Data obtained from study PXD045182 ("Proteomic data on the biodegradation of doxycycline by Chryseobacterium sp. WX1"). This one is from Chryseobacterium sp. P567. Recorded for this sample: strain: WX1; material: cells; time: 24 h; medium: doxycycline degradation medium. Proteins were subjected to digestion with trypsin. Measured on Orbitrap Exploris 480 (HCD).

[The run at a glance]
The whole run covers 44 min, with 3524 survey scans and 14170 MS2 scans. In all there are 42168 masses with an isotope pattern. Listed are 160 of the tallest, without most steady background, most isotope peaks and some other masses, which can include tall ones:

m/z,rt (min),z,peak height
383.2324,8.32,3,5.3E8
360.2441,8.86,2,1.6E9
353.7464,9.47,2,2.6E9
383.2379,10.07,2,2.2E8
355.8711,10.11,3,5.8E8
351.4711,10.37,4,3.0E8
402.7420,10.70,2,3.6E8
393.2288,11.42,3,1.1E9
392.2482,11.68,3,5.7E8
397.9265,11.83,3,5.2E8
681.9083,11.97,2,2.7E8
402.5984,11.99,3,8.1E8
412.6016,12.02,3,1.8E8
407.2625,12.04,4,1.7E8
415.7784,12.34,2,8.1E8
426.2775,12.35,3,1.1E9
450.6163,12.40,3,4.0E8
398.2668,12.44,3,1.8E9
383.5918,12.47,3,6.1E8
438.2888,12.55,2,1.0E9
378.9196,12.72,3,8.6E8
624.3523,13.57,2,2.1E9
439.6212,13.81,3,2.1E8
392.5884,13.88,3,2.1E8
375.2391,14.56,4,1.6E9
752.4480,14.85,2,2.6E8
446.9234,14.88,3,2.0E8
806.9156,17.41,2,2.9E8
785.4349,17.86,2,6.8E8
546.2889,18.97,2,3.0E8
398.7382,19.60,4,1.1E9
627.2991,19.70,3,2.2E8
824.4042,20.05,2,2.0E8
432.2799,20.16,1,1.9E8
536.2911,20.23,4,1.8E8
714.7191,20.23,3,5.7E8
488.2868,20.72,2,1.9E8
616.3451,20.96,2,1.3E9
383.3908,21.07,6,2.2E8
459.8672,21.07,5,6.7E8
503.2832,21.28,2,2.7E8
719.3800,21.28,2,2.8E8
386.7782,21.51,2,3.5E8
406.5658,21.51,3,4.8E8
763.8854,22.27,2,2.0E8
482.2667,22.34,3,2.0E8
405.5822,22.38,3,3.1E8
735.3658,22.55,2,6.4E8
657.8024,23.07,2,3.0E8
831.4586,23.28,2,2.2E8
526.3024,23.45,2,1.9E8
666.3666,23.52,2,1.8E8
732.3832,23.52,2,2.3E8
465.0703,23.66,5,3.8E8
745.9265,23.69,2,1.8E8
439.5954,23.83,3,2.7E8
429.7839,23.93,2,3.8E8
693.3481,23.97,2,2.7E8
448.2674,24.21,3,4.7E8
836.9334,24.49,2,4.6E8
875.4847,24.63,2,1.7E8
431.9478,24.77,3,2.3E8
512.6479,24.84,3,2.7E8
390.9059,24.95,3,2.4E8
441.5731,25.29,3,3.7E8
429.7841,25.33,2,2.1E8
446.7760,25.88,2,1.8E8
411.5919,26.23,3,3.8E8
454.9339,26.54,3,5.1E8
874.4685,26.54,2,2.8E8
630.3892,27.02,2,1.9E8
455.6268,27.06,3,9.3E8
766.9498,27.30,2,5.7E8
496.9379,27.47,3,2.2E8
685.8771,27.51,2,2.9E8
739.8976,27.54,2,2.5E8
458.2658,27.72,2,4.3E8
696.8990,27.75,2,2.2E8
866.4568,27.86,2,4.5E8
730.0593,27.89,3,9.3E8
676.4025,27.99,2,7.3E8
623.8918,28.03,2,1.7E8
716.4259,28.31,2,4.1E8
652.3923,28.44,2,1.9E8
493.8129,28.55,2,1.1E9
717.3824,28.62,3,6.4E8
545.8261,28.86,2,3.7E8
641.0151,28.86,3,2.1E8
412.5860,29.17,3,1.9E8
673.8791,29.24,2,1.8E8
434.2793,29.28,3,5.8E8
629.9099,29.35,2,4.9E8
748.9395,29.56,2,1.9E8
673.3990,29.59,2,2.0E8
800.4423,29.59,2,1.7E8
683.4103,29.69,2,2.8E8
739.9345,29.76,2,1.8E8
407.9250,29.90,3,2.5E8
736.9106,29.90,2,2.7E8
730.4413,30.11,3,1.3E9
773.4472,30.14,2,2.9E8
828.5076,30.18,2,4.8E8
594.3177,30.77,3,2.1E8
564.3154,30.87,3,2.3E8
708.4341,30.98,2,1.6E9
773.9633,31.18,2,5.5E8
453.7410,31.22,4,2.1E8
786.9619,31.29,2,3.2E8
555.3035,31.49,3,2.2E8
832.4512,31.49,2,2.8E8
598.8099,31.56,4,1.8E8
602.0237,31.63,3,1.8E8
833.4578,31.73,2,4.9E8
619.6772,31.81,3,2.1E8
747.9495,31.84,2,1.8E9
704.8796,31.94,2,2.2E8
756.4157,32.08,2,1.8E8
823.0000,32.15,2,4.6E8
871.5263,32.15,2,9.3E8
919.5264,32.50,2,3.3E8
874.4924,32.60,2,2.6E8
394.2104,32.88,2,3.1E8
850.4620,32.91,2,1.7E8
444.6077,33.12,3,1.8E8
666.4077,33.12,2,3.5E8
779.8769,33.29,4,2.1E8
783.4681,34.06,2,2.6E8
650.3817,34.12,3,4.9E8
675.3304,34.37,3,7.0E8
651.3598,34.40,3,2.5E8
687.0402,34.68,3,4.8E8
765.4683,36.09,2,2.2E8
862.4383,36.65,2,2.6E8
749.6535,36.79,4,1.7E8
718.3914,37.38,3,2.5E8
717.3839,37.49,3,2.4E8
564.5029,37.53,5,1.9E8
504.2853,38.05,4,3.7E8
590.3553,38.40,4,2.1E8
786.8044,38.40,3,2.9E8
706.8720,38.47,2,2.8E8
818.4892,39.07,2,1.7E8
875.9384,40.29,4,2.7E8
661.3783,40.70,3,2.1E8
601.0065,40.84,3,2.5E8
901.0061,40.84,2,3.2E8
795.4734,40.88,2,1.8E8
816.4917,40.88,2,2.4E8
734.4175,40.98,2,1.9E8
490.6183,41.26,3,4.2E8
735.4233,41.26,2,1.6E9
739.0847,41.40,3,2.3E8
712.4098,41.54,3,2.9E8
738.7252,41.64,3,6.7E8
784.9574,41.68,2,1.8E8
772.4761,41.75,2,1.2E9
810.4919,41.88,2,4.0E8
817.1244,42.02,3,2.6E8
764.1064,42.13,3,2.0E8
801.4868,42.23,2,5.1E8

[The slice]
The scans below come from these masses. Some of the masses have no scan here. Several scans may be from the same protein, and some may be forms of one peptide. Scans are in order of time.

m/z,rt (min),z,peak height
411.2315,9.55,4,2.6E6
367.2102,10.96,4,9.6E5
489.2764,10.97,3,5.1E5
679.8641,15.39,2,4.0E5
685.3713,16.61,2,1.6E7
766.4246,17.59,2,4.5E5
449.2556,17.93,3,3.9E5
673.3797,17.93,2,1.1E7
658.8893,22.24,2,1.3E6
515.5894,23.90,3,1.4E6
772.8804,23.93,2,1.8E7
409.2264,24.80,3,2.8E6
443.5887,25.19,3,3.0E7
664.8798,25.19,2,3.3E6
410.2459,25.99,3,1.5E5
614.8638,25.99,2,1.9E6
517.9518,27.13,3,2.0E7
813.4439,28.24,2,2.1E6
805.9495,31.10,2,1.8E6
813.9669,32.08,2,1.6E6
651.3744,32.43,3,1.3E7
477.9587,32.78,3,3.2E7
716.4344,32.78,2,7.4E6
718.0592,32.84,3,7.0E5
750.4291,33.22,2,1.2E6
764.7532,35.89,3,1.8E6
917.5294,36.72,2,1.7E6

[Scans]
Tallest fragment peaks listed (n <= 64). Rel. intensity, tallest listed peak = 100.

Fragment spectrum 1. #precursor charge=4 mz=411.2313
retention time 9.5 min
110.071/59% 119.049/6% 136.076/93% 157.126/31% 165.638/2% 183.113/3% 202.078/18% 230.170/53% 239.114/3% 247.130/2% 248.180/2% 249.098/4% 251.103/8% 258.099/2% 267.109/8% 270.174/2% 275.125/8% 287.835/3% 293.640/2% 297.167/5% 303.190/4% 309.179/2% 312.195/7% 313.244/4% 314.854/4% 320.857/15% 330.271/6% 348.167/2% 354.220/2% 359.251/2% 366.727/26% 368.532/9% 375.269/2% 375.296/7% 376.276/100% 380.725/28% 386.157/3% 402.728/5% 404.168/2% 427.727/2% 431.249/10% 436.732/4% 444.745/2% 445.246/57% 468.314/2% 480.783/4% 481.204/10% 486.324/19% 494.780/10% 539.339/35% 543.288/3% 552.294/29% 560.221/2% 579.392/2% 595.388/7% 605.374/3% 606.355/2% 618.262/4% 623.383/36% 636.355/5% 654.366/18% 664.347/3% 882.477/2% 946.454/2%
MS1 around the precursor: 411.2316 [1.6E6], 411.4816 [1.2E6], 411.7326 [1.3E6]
Likeliest peptide: [TMT6plex]-KQHHEVDYK[TMT6plex] - about even; K[TMT6plex]QHHEVDYK[TMT6plex] - less likely
What each peak is (first sequence): 376.276 = y1, 136.076 = imm(Y), 110.071 = imm(H), 445.246 = b5++, 230.170 = intact tag, 623.383 = b3, 539.339 = y2, 552.294 = b7++, 380.725 = b4++, 486.324 = b2, 654.366 = y3, 494.780 = b6++, 481.204 = int HEVD, 368.532 = b7+++, 267.109 = int HE, 275.125 = int HH, 312.195 = b3++, 595.388 = a3, 330.271 = a1, 636.355 = y3-H2O, 297.167 = b5+++, 436.732 = b5-NH3++, 249.098 = int HE-H2O, 303.190 = b3-H2O++, 386.157 = int HHE-H2O, 605.374 = b3-H2O, 239.114 = int HE-CO, 543.288 = b7-H2O++, 247.130 = int HH-CO, 270.174 = y2++, 468.314 = b2-H2O, 404.168 = int HHE, 606.355 = b3-NH3, 359.251 = y1-NH3, 882.477 = y5

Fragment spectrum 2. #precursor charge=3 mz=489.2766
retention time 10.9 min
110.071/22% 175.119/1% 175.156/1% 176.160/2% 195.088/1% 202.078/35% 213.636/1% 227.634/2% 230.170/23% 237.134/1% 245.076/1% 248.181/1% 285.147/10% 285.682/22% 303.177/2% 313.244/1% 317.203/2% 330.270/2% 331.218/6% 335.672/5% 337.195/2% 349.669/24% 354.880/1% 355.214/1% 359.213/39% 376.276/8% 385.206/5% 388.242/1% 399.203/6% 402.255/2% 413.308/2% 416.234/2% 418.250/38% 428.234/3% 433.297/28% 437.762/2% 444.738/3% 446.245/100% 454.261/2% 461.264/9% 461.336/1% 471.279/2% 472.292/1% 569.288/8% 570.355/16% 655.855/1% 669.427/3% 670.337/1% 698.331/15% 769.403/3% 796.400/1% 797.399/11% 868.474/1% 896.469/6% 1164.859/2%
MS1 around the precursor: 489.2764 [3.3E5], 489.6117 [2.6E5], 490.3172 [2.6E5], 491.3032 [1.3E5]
Likeliest peptide: [TMT6plex]-SHDEVVHGK[TMT6plex] - almost certain
What each peak is: 433.297 = y2, 349.669 = b4++, 230.170 = intact tag, 285.682 = y3++, 110.071 = imm(H), 570.355 = y3, 698.331 = b4, 797.399 = b5, 285.147 = b3++, 569.288 = b3, 376.276 = y1, 896.469 = b6, 399.203 = b5++, 769.403 = a5, 669.427 = y4, 227.634 = b2++, 317.203 = b1, 454.261 = b2, 868.474 = a6, 670.337 = a4

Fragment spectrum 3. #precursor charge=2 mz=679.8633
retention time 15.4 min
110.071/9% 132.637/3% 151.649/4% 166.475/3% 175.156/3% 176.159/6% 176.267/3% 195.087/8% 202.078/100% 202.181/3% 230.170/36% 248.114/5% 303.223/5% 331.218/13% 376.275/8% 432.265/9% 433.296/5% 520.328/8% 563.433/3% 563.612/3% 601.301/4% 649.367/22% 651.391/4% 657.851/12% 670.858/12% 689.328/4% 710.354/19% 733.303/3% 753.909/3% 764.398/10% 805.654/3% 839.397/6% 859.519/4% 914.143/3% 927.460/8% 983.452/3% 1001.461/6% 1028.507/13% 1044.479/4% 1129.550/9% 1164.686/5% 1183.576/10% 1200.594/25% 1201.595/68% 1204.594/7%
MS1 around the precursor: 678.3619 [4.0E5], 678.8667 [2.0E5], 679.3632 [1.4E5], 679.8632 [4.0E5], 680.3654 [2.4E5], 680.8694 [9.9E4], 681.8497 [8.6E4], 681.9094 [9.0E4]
Likeliest peptide: [TMT6plex]-TTYDESGK[TMT6plex] - almost certain
What each peak is: 230.170 = intact tag, 649.367 = y4, 710.354 = b4, 1028.507 = y7, 331.218 = b1, 670.858 = p-H2O++, 764.398 = y5, 432.265 = b2, 927.460 = y6, 520.328 = y3, 376.275 = y1, 839.397 = b5, 433.296 = y2, 303.223 = a1, 983.452 = b7

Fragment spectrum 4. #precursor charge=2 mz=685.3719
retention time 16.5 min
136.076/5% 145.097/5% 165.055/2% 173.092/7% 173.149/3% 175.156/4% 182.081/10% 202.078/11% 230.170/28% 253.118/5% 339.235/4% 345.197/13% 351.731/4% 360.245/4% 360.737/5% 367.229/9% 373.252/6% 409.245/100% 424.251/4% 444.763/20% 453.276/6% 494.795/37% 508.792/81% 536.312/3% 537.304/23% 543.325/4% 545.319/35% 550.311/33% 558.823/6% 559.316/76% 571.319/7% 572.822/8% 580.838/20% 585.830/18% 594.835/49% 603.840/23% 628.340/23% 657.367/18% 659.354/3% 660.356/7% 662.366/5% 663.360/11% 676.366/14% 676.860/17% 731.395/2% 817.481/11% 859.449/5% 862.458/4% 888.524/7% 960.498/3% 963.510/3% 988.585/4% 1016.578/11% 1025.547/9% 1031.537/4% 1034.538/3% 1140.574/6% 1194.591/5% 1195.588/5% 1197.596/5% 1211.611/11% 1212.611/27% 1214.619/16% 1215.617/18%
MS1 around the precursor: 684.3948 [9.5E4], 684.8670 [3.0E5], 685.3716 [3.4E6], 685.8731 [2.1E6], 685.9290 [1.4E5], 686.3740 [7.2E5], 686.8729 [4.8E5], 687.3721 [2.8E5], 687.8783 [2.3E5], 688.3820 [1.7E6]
Likeliest peptide: [TMT6plex]-DK[TMT6plex]DAQTAY - almost certain
What each peak is: 508.792 = b5++, 559.316 = b6++, 594.835 = b7++, 550.311 = b6-H2O++, 230.170 = intact tag, 444.763 = b4++, 585.830 = b7-H2O++, 676.860 = p-NH3++, 676.366 = p-H2O++, 345.197 = b1, 1016.578 = b5, 817.481 = b3, 182.081 = y1, 1025.547 = y7, 173.092 = int TA, 888.524 = b4, 253.118 = y2, 136.076 = imm(Y), 145.097 = int TA-CO, 988.585 = a5

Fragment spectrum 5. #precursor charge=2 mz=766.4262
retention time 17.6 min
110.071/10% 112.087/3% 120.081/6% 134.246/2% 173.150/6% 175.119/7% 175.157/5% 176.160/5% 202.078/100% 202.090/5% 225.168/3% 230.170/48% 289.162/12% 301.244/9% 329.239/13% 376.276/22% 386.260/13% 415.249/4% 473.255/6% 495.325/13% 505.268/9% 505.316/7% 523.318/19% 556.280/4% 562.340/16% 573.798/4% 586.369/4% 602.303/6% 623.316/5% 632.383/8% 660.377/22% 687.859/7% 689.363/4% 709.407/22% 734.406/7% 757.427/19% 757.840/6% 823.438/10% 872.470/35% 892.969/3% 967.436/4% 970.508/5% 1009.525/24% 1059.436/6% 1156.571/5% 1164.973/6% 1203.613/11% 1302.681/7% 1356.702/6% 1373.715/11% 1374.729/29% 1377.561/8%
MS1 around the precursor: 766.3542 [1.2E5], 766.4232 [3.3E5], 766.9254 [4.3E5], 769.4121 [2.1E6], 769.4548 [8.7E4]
Likeliest peptide: [TMT6plex]-VGHHYFGEK[TMT6plex] - almost certain
What each peak is: 230.170 = intact tag, 872.470 = y5, 1009.525 = y6, 709.407 = y4, 660.377 = b4, 376.276 = y1, 523.318 = b3, 757.427 = p-H2O++, 562.340 = y3, 495.325 = a3, 386.260 = b2, 329.239 = b1, 1203.613 = y8, 823.438 = b5, 110.071 = imm(H), 301.244 = a1, 505.268 = y6++, 632.383 = a4, 505.316 = y2, 120.081 = imm(F), 602.303 = y8++, 970.508 = b6, 1156.571 = b8, 573.798 = y7++

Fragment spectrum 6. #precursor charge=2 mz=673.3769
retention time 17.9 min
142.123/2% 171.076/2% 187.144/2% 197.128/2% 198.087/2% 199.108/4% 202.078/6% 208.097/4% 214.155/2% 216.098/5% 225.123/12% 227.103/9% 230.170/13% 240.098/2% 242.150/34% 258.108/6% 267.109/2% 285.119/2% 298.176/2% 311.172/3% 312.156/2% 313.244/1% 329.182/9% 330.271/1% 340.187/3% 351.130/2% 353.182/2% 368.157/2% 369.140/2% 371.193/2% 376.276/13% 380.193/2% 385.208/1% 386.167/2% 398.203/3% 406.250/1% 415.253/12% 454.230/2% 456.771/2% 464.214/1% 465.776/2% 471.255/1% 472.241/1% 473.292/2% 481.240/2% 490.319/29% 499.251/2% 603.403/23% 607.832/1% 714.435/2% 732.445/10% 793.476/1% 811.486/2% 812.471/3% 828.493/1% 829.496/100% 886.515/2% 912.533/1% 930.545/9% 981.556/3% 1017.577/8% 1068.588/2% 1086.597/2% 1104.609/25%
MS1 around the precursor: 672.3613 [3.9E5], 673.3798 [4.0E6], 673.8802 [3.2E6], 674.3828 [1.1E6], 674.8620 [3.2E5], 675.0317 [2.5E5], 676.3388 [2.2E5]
Likeliest peptide: LQSSTPEINK[TMT6plex] - almost certain
What each peak is: 829.496 = y5, 242.150 = b2, 490.319 = y2, 1104.609 = y8, 603.403 = y3, 376.276 = y1, 230.170 = intact tag, 415.253 = y5++, 225.123 = b2-NH3, 732.445 = y4, 329.182 = b3, 930.545 = y6, 227.103 = int PE, 1017.577 = y7, 216.098 = int QS, 199.108 = int TP, 812.471 = y5-NH3, 311.172 = b3-H2O, 340.187 = int PEI, 398.203 = b4-H2O, 198.087 = int QS-H2O, 465.776 = y6++, 473.292 = y2-NH3, 454.230 = int PEIN, 312.156 = b3-NH3, 456.771 = y6-H2O++, 214.155 = a2, 499.251 = b5-H2O, 811.486 = y5-H2O, 1086.597 = y8-H2O, 714.435 = y4-H2O, 406.250 = y5-H2O++, 912.533 = y6-H2O, 607.832 = y9-H2O++

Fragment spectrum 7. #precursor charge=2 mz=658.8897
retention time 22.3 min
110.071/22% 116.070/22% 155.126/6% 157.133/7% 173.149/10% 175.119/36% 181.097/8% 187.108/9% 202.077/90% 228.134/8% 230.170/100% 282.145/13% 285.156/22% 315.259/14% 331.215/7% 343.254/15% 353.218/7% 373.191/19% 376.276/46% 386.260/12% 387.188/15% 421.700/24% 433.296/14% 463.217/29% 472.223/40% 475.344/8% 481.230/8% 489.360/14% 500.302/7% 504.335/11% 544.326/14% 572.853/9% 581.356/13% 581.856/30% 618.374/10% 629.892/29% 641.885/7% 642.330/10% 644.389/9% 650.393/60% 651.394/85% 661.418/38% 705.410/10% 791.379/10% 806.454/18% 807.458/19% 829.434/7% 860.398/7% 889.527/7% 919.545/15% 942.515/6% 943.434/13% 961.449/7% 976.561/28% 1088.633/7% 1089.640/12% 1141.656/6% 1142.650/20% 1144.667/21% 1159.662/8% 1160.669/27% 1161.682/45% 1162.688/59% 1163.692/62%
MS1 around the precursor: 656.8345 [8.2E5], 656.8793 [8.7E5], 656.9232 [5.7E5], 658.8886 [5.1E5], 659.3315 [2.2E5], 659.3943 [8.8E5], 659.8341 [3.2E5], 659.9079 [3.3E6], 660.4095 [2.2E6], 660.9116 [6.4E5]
Likeliest peptide: LNGLITSNAGK[TMT6plex] - highly likely
What each peak is: 230.170 = intact tag, 376.276 = y1, 285.156 = b3, 806.454 = y6, 919.545 = y7, 433.296 = y2, 1089.640 = y9, 504.335 = y3, 618.374 = y4, 705.410 = y5, 228.134 = b2

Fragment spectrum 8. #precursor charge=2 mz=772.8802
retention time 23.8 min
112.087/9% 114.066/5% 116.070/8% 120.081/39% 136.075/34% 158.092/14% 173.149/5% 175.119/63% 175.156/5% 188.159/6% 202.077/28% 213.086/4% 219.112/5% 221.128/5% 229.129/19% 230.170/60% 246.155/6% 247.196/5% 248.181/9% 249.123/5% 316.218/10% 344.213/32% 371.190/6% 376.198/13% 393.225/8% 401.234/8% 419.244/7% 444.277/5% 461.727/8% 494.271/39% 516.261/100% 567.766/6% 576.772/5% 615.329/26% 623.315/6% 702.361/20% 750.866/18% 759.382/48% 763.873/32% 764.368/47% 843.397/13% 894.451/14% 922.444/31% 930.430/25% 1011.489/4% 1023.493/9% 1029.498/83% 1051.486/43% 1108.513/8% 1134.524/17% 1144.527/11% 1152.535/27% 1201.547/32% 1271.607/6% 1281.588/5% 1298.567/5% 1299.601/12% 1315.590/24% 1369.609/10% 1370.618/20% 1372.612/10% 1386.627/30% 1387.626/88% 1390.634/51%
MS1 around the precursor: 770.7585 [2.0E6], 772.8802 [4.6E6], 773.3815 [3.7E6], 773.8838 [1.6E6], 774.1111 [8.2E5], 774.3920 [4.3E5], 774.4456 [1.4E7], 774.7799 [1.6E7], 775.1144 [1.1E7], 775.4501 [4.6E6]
Likeliest peptide: [TMT6plex]-NGDVSGYETFAR - almost certain
What each peak is: 516.261 = b3, 1029.498 = y9, 175.119 = y1, 230.170 = intact tag, 759.382 = b6, 764.368 = p-NH3++, 1051.486 = b8, 120.081 = imm(F), 494.271 = y4, 136.075 = imm(Y), 1201.547 = y11, 763.873 = p-H2O++, 344.213 = b1, 922.444 = b7, 1152.535 = b9, 615.329 = b4, 930.430 = y8, 702.361 = b5, 229.129 = y2-NH3, 1134.524 = b9-H2O, 158.092 = y1-NH3, 894.451 = a7, 376.198 = y3-NH3, 843.397 = y7, 1299.601 = b10, 1144.527 = y10, 316.218 = a1, 112.087 = imm(R-NH3), 1023.493 = a8, 401.234 = b2, 393.225 = y3, 246.155 = y2, 623.315 = y5, 1271.607 = a10, 221.128 = int TF-CO, 1281.588 = b10-H2O, 249.123 = int TF, 219.112 = int FA, 1011.489 = y9-H2O

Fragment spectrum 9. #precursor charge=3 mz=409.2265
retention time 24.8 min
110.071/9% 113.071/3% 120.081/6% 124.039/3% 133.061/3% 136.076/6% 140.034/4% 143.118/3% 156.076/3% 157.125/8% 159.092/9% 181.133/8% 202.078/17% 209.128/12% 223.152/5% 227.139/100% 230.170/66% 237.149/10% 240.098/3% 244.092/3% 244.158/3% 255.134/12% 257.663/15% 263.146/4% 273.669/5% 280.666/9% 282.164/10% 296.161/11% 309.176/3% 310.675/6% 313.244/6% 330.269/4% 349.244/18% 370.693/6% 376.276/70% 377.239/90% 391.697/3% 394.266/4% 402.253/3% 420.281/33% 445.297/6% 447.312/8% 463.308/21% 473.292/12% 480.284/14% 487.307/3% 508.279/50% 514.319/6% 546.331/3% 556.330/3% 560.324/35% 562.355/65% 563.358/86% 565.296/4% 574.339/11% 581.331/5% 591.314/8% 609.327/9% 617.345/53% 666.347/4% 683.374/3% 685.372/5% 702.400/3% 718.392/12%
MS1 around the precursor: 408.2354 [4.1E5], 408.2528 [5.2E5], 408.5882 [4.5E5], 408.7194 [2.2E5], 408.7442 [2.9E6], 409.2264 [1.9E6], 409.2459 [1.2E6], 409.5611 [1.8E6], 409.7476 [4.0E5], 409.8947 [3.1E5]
Likeliest peptide: [TMT6plex]-FMTGD[Dehydrated]SK[TMT6plex] - more likely than not; [TMT6plex]-FMTGDS[Dehydrated]K[TMT6plex] - less likely
What each peak is (first sequence): 377.239 = b1, 376.276 = y1, 230.170 = intact tag, 617.345 = y4, 508.279 = b2, 560.324 = y3, 463.308 = y2, 349.244 = a1, 480.284 = a2, 718.392 = y5, 280.666 = y3++, 609.327 = b3, 591.314 = b3-H2O, 445.297 = y2-H2O, 120.081 = imm(F), 581.331 = a3, 223.152 = y2-H2O++, 666.347 = b4, 309.176 = y4++

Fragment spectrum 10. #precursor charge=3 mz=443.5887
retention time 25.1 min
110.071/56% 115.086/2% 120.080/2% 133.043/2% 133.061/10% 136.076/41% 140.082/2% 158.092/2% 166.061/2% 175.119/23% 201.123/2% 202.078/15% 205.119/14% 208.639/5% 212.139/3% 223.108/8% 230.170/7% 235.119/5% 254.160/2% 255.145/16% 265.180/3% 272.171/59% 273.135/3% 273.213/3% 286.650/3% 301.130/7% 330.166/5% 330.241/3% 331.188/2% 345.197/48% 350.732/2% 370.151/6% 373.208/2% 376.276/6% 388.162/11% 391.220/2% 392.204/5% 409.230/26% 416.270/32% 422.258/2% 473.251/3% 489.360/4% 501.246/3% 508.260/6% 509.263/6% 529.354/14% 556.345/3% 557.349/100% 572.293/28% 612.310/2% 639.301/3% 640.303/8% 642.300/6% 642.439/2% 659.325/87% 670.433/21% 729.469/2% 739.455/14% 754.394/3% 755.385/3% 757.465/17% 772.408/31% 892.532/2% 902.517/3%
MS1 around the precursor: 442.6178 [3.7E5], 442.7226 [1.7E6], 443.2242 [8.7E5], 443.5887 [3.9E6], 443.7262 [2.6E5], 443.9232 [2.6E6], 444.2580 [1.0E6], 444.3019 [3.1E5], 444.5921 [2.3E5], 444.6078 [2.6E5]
Likeliest peptide: [TMT6plex]-DVILSYHPR - almost certain
What each peak is: 557.349 = b3, 659.325 = y5, 272.171 = y2, 110.071 = imm(H), 345.197 = b1, 136.076 = imm(Y), 416.270 = a2, 772.408 = y6, 572.293 = y4, 409.230 = y3, 175.119 = y1, 670.433 = b4, 757.465 = b5, 255.145 = y2-NH3, 529.354 = a3, 205.119 = y3++, 739.455 = b5-H2O, 388.162 = int SYH, 230.170 = intact tag, 301.130 = int YH, 370.151 = int SYH-H2O, 642.300 = y5-NH3, 392.204 = y3-NH3, 235.119 = int HP, 330.166 = y5++, 755.385 = y6-NH3, 902.517 = b6-H2O, 273.135 = int YH-CO, 501.246 = int LSYH, 286.650 = y4++, 754.394 = y6-H2O, 254.160 = y2-H2O, 642.439 = a4, 158.092 = y1-NH3, 729.469 = a5, 201.123 = int LS, 391.220 = y3-H2O

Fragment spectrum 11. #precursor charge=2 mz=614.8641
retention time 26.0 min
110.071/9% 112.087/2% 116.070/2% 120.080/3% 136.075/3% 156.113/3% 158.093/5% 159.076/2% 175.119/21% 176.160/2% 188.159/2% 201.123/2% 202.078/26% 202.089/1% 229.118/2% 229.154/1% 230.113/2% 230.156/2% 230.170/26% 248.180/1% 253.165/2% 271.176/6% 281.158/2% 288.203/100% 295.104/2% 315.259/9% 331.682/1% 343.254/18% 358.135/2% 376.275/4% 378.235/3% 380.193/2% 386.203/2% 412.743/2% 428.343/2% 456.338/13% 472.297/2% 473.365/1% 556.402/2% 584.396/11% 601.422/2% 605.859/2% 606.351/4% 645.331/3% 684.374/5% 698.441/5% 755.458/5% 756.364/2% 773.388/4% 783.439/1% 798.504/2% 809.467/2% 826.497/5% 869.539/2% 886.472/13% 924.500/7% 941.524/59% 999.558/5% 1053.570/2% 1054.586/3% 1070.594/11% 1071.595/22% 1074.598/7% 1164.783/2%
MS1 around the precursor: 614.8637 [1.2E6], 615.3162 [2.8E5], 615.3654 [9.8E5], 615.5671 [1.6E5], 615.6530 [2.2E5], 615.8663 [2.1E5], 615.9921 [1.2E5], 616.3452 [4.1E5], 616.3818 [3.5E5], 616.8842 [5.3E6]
Likeliest peptide: [TMT6plex]-LLQNGADLR - almost certain
What each peak is: 288.203 = y2, 941.524 = b7, 230.170 = intact tag, 175.119 = y1, 343.254 = b1, 456.338 = b2, 886.472 = y8, 584.396 = b3, 315.259 = a1, 924.500 = b7-NH3, 271.176 = y2-NH3, 158.093 = y1-NH3, 755.458 = b5, 826.497 = b6, 698.441 = b4, 606.351 = p-NH3++, 773.388 = y7, 645.331 = y6, 605.859 = p-H2O++, 112.087 = imm(R-NH3), 556.402 = a3, 229.118 = int DL, 201.123 = int DL-CO, 358.135 = int NGAD, 798.504 = a6, 756.364 = y7-NH3, 809.467 = b6-NH3, 386.203 = y3-NH3, 428.343 = a2

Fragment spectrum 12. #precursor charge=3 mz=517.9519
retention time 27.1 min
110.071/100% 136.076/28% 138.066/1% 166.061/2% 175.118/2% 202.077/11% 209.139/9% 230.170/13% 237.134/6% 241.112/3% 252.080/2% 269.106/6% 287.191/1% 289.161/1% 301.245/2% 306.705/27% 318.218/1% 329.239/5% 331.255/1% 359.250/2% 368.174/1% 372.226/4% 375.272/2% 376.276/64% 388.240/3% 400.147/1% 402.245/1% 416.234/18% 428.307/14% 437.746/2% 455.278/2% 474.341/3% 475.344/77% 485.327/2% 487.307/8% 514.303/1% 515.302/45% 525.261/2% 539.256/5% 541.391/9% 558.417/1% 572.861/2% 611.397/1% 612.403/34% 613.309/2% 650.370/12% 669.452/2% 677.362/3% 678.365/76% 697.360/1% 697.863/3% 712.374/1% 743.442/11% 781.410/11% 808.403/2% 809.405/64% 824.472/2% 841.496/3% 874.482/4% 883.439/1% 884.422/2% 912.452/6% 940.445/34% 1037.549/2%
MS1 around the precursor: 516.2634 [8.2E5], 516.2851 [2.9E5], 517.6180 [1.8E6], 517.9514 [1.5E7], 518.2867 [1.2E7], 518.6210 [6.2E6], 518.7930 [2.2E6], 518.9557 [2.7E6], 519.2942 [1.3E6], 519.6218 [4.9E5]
Likeliest peptide: [TMT6plex]-GEVYMMHVK[TMT6plex] - almost certain
What each peak is: 110.071 = imm(H), 475.344 = y2, 678.365 = b4, 376.276 = y1, 809.405 = b5, 515.302 = b3, 940.445 = b6, 612.403 = y3, 136.076 = imm(Y), 306.705 = y3++, 416.234 = b2, 230.170 = intact tag, 650.370 = a4, 743.442 = y4, 781.410 = a5, 209.139 = int HV-CO, 487.307 = a3, 912.452 = a6, 269.106 = int MH, 237.134 = int HV, 539.256 = b7++, 874.482 = y5, 372.226 = y4++, 241.112 = int MH-CO, 388.240 = a2, 1037.549 = y6, 359.250 = y1-NH3, 437.746 = y5++, 400.147 = int MMH, 368.174 = int MHV, 287.191 = b1

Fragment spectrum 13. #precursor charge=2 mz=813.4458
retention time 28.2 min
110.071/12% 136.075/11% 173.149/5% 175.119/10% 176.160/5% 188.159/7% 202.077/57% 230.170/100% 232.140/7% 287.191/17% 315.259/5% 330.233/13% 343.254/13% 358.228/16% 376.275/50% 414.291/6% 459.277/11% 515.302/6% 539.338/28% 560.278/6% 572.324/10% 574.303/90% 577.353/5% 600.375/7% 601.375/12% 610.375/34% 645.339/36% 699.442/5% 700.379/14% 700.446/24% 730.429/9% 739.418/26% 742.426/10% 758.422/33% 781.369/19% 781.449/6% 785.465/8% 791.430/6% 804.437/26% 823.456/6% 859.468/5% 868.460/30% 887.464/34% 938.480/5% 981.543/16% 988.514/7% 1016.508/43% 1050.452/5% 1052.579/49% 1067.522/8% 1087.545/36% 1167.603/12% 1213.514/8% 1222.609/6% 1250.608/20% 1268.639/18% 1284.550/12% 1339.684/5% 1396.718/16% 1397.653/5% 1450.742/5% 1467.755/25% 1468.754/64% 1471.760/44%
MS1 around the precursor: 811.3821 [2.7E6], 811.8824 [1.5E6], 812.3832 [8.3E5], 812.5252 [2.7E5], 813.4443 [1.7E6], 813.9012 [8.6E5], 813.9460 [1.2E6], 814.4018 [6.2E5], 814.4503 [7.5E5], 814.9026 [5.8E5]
Likeliest peptide: [TMT6plex]-GATDALEEAYK[TMT6plex] - almost certain
What each peak is: 230.170 = intact tag, 574.303 = b4, 376.275 = y1, 1052.579 = y7, 1016.508 = b8, 645.339 = b5, 1087.545 = b9, 610.375 = y3, 887.464 = b7, 758.422 = b6, 868.460 = y5, 539.338 = y2, 804.437 = p-H2O++, 739.418 = y4, 1250.608 = b10, 287.191 = b1, 358.228 = b2, 981.543 = y6, 330.233 = a2, 1167.603 = y8, 136.075 = imm(Y), 459.277 = b3, 730.429 = a6, 988.514 = a8, 1222.609 = a10, 859.468 = a7, 1339.684 = y10

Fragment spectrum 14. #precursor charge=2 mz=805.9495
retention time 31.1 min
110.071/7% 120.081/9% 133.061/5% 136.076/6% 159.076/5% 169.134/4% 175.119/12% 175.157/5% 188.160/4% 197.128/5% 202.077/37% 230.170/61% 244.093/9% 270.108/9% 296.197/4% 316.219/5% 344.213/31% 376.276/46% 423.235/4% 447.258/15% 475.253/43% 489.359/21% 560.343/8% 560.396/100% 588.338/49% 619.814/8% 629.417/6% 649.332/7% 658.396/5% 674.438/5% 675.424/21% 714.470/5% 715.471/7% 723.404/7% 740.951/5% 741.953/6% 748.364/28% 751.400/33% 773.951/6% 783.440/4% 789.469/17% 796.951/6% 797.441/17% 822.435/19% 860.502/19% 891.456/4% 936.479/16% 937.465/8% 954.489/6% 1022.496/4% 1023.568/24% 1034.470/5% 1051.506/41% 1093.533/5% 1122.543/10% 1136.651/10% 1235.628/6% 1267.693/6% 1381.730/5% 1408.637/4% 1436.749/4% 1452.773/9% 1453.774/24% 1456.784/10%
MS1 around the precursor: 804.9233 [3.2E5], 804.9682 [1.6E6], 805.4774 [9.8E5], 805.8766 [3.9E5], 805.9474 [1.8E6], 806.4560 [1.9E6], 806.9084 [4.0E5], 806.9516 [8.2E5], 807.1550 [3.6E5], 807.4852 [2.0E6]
Likeliest peptide: [TMT6plex]-NMLYANDALK[TMT6plex] - almost certain
What each peak is: 560.396 = y3, 230.170 = intact tag, 588.338 = b3, 376.276 = y1, 475.253 = b2, 1051.506 = b7, 751.400 = b4, 344.213 = b1, 1023.568 = y7, 489.359 = y2, 675.424 = y4, 860.502 = y6, 822.435 = b5, 789.469 = y5, 797.441 = p-NH3++, 936.479 = b6, 447.258 = a2, 1136.651 = y8, 1122.543 = b8, 560.343 = a3, 723.404 = a4, 1235.628 = b9, 1267.693 = y9, 796.951 = p-H2O++, 136.076 = imm(Y), 316.219 = a1, 658.396 = y4-NH3

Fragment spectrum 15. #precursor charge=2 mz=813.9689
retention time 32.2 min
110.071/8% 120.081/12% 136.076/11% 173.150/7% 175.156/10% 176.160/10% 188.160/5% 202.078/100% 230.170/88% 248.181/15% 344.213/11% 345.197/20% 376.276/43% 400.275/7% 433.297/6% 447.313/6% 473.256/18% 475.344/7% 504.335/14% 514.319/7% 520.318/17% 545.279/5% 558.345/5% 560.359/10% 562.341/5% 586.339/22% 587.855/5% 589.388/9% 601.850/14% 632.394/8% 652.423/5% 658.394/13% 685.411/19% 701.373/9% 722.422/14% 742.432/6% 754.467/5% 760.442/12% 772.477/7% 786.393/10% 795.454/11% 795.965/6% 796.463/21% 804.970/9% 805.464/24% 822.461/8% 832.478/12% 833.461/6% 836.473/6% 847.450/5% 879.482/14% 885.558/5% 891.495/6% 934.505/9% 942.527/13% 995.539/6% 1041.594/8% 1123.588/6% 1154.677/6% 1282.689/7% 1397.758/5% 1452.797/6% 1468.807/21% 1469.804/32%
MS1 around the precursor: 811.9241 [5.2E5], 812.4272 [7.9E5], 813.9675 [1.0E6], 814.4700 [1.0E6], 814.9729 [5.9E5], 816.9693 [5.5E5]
Likeliest peptide: [TMT6plex]-NELVFYQQK[TMT6plex] - almost certain
What each peak is: 230.170 = intact tag, 376.276 = y1, 586.339 = b3, 685.411 = b4, 473.256 = b2, 504.335 = y2, 942.527 = y5, 832.478 = b5, 120.081 = imm(F), 344.213 = b1, 795.454 = y4, 136.076 = imm(Y), 804.970 = p-H2O++, 1041.594 = y6, 632.394 = y3, 995.539 = b6, 1154.677 = y7, 1123.588 = b7, 558.345 = a3

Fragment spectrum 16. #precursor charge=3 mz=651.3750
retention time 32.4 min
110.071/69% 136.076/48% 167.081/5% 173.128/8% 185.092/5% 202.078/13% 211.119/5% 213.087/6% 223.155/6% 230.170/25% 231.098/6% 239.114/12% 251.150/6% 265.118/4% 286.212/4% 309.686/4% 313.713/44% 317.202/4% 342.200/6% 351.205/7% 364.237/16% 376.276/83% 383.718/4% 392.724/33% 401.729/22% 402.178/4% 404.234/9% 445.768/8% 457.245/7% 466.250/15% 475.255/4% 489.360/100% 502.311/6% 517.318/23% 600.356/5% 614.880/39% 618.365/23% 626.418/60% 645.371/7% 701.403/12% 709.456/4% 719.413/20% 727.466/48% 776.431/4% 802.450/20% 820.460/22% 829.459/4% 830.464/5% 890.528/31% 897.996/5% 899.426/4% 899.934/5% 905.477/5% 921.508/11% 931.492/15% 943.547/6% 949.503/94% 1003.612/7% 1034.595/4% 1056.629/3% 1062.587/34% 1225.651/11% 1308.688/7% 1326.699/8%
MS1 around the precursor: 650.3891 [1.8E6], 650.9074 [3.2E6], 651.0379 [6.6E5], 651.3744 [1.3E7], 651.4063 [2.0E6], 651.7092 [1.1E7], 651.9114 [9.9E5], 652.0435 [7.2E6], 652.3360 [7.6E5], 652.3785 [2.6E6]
Likeliest peptide: [TMT6plex]-SSITTTEIYTHLK[TMT6plex] - almost certain
What each peak is: 489.360 = y2, 949.503 = b7, 376.276 = y1, 110.071 = imm(H), 626.418 = y3, 136.076 = imm(Y), 727.466 = y4, 313.713 = y3++, 1062.587 = b8, 890.528 = y5, 230.170 = intact tag, 517.318 = b3, 618.365 = b4, 820.460 = b6, 719.413 = b5, 802.450 = b6-H2O, 364.237 = y4++, 931.492 = b7-H2O, 701.403 = b5-H2O, 239.114 = int TH, 1225.651 = b9, 921.508 = a7, 404.234 = b2, 1326.699 = b10, 445.768 = y5++, 645.371 = p-H2O+++, 1308.688 = b10-H2O, 1003.612 = y6, 213.087 = int TE-H2O, 231.098 = int TE, 502.311 = y6++, 251.150 = int HL, 223.155 = int HL-CO, 600.356 = b4-H2O, 211.119 = int TH-CO, 1034.595 = a8, 317.202 = b1, 402.178 = int YTH, 265.118 = int YT, 709.456 = y4-H2O

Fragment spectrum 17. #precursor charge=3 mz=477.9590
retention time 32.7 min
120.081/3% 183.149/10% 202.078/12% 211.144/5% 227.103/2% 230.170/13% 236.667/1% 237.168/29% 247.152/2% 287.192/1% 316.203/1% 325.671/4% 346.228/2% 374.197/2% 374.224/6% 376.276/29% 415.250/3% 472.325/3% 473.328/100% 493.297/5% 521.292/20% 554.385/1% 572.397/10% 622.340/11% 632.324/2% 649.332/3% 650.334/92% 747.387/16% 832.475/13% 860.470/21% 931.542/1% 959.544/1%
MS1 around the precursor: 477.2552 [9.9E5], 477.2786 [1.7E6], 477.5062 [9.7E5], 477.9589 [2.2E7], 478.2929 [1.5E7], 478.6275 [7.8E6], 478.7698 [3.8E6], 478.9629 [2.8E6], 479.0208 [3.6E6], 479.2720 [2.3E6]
Likeliest peptide: [TMT6plex]-GSFEPIVPK[TMT6plex] - almost certain
What each peak is: 473.328 = y2, 650.334 = b4, 237.168 = y2++, 376.276 = y1, 860.470 = b6, 521.292 = b3, 747.387 = b5, 230.170 = intact tag, 832.475 = a6, 622.340 = a4, 183.149 = int PI-CO, 572.397 = y3, 374.224 = b2, 211.144 = int PI, 493.297 = a3, 120.081 = imm(F), 227.103 = int EP, 632.324 = b4-H2O, 346.228 = a2, 959.544 = b7, 931.542 = a7, 287.192 = b1, 554.385 = y3-H2O

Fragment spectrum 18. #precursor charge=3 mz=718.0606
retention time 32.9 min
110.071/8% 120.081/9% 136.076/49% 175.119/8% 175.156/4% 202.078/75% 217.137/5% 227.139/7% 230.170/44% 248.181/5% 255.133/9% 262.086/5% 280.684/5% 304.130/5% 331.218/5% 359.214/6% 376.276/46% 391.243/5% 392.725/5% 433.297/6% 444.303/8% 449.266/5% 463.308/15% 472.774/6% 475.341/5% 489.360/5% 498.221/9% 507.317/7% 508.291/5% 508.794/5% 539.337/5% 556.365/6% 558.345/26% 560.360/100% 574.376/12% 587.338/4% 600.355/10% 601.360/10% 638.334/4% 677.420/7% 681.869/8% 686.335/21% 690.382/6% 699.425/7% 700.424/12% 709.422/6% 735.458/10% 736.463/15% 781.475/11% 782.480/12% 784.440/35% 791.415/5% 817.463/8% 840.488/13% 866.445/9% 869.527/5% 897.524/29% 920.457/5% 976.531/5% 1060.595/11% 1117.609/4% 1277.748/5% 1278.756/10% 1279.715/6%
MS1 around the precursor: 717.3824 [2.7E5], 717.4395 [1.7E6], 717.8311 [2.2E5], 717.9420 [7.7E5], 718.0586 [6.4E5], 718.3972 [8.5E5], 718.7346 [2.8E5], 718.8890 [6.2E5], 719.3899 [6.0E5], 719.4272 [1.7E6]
Likeliest peptide: [TMT6plex]-TINPEIYGTM[Oxidation]NIPSK[TMT6plex] - almost certain
What each peak is: 560.360 = y3, 136.076 = imm(Y), 376.276 = y1, 230.170 = intact tag, 784.440 = b5, 897.524 = b6, 558.345 = b3, 463.308 = y2, 1060.595 = b7, 444.303 = b2, 869.527 = a6, 262.086 = int M[Oxidation]N, 331.218 = b1, 280.684 = y3++, 1117.609 = b8

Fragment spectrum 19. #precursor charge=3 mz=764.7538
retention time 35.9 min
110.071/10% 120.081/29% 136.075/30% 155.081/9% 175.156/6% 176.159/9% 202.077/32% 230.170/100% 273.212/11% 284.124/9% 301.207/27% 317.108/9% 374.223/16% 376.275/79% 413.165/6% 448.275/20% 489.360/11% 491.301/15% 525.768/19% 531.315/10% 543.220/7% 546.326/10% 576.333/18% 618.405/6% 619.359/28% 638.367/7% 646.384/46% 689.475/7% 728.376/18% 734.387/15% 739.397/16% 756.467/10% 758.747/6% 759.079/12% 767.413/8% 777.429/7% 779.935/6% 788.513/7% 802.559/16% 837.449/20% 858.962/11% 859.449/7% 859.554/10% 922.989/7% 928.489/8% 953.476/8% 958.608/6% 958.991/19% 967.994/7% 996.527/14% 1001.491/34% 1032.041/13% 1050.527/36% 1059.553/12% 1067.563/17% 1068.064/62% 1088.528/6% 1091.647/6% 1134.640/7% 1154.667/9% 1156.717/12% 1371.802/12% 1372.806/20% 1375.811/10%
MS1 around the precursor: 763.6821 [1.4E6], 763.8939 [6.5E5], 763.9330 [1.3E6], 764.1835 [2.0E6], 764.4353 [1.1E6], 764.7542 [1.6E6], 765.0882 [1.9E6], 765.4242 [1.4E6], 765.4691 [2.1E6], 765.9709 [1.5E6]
Likeliest peptide: [TMT6plex]-AFQYFDSIK[TMT6plex]DQDK[TMT6plex] - almost certain
What each peak is: 230.170 = intact tag, 376.275 = y1, 646.384 = y7++, 1001.491 = b6, 136.075 = imm(Y), 120.081 = imm(F), 619.359 = y3, 301.207 = b1, 837.449 = b10++, 448.275 = b2, 958.991 = b12++, 576.333 = b3, 739.397 = b4, 491.301 = y2, 734.387 = y4, 996.527 = y12++, 759.079 = p-NH3+++, 858.962 = y10++, 273.212 = a1, 546.326 = y5++, 777.429 = y9++, 922.989 = y11++, 1088.528 = b7, 779.935 = b9++, 1091.647 = y5, 758.747 = p-H2O+++

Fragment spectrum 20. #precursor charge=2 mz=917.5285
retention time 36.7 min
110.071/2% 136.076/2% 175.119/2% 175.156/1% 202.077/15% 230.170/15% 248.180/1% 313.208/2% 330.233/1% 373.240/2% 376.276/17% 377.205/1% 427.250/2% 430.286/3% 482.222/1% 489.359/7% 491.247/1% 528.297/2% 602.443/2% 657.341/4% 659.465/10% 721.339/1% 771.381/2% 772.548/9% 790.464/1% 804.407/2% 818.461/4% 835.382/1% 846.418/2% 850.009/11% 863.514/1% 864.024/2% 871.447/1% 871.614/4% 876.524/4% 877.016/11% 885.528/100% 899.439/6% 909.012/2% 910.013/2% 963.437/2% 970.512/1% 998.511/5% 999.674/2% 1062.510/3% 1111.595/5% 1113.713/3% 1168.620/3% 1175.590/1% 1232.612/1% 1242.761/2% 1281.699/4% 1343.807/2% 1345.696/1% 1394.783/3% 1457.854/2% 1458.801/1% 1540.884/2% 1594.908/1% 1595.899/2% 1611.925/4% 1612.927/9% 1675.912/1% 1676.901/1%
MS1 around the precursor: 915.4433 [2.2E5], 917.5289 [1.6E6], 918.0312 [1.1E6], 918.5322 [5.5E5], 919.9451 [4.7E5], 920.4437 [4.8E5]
Likeliest peptide: [TMT6plex]-M[Oxidation]NTENQVLGLIK[TMT6plex] - almost certain
What each peak is: 885.528 = p-CH4SO++, 376.276 = y1, 230.170 = intact tag, 659.465 = y4, 772.548 = y5, 489.359 = y2, 899.439 = b6-CH4SO, 998.511 = b7-CH4SO, 1111.595 = b8-CH4SO, 1281.699 = b10-CH4SO, 871.614 = y6, 657.341 = b4-CH4SO, 1168.620 = b9-CH4SO, 1394.783 = b11-CH4SO, 1113.713 = y8, 1062.510 = b7, 602.443 = y3, 1457.854 = y11, 771.381 = b5-CH4SO, 963.437 = b6, 909.012 = p-NH3++, 427.250 = b2-CH4SO, 999.674 = y7, 528.297 = b3-CH4SO, 1242.761 = y9, 1343.807 = y10, 1345.696 = b10, 721.339 = b4, 1175.590 = b8, 377.205 = b1, 1232.612 = b9, 835.382 = b5, 491.247 = b2

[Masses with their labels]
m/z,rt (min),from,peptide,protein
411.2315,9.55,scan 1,[TMT6plex]-KQHHEVDYK[TMT6plex] (site uncertain),Uncharacterized protein (A0A411DRI6)
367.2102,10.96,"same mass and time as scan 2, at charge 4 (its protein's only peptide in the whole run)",[TMT6plex]-SHDEVVHGK[TMT6plex],glgB (rests on one peptide)
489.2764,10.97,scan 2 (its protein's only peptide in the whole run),[TMT6plex]-SHDEVVHGK[TMT6plex],glgB (rests on one peptide)
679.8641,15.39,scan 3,[TMT6plex]-TTYDESGK[TMT6plex],Membrane-binding protein (A0A411DLM0)
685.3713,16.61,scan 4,[TMT6plex]-DK[TMT6plex]DAQTAY,Tetratricopeptide repeat protein (A0A411DH07)
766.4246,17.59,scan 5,[TMT6plex]-VGHHYFGEK[TMT6plex],Uncharacterized protein (A0A411DRI6)
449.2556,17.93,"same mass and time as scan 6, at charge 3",LQSSTPEINK[TMT6plex],Tetratricopeptide repeat protein (A0A411DH07)
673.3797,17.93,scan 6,LQSSTPEINK[TMT6plex],Tetratricopeptide repeat protein (A0A411DH07)
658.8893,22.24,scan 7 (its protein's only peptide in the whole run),LNGLITSNAGK[TMT6plex],Dienelactone hydrolase family protein (A0A411DKU0) (rests on one peptide)
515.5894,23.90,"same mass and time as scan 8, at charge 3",[TMT6plex]-NGDVSGYETFAR,Tetratricopeptide repeat protein (A0A411DH07)
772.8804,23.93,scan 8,[TMT6plex]-NGDVSGYETFAR,Tetratricopeptide repeat protein (A0A411DH07)
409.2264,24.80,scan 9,[TMT6plex]-FMTGD[Dehydrated]SK[TMT6plex] (site uncertain),Tetratricopeptide repeat protein (A0A411DH07)
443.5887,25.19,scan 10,[TMT6plex]-DVILSYHPR,xerD
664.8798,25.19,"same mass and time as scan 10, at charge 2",[TMT6plex]-DVILSYHPR,xerD
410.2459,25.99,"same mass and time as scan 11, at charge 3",[TMT6plex]-LLQNGADLR,xerD
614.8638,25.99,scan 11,[TMT6plex]-LLQNGADLR,xerD
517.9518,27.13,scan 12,[TMT6plex]-GEVYMMHVK[TMT6plex],Uncharacterized protein (A0A411DRI6)
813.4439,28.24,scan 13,[TMT6plex]-GATDALEEAYK[TMT6plex],Tetratricopeptide repeat protein (A0A411DH07)
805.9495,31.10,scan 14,[TMT6plex]-NMLYANDALK[TMT6plex],Uncharacterized protein (A0A411DRI6) (or a close relative)
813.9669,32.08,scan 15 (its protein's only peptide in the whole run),[TMT6plex]-NELVFYQQK[TMT6plex],histidine kinase (A0A411DNV7) (rests on one peptide)
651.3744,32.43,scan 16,[TMT6plex]-SSITTTEIYTHLK[TMT6plex],xerD
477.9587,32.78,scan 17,[TMT6plex]-GSFEPIVPK[TMT6plex],Uncharacterized protein (A0A411DRI6)
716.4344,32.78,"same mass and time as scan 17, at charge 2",[TMT6plex]-GSFEPIVPK[TMT6plex],Uncharacterized protein (A0A411DRI6)
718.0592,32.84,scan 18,[TMT6plex]-TINPEIYGTM[Oxidation]NIPSK[TMT6plex],Uncharacterized protein (A0A411DRI6)
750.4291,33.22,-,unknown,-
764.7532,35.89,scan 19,[TMT6plex]-AFQYFDSIK[TMT6plex]DQDK[TMT6plex],Tetratricopeptide repeat protein (A0A411DH07)
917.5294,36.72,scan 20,[TMT6plex]-M[Oxidation]NTENQVLGLIK[TMT6plex],Acyl-CoA reductase (A0AAD0YQN5)

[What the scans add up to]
- Scans 1, 5, 12, 14, 17 and 18: 6 peptides of Uncharacterized protein (EU348_18085, A0A411DRI6, Chryseobacterium indologenes). These scans cover residues 45-59, 93-101, 245-253, 284-293, 295-303 and 392-400 of its 563 residues. 1 of the peptides could also come from a close relative.
- Scans 4, 6, 8, 9, 13 and 19: 6 peptides of Tetratricopeptide repeat protein (EU348_00025, A0A411DH07, Chryseobacterium indologenes). These scans cover residues 153-170, 197-209, 420-429, 695-706 and 880-887 of its 987 residues.
- Scans 10, 11 and 16: 3 peptides of Tyrosine recombinase XerC (xerD, A0A411DP27, Chryseobacterium indologenes). These scans cover residues 255-263, 272-284 and 290-298 of its 304 residues.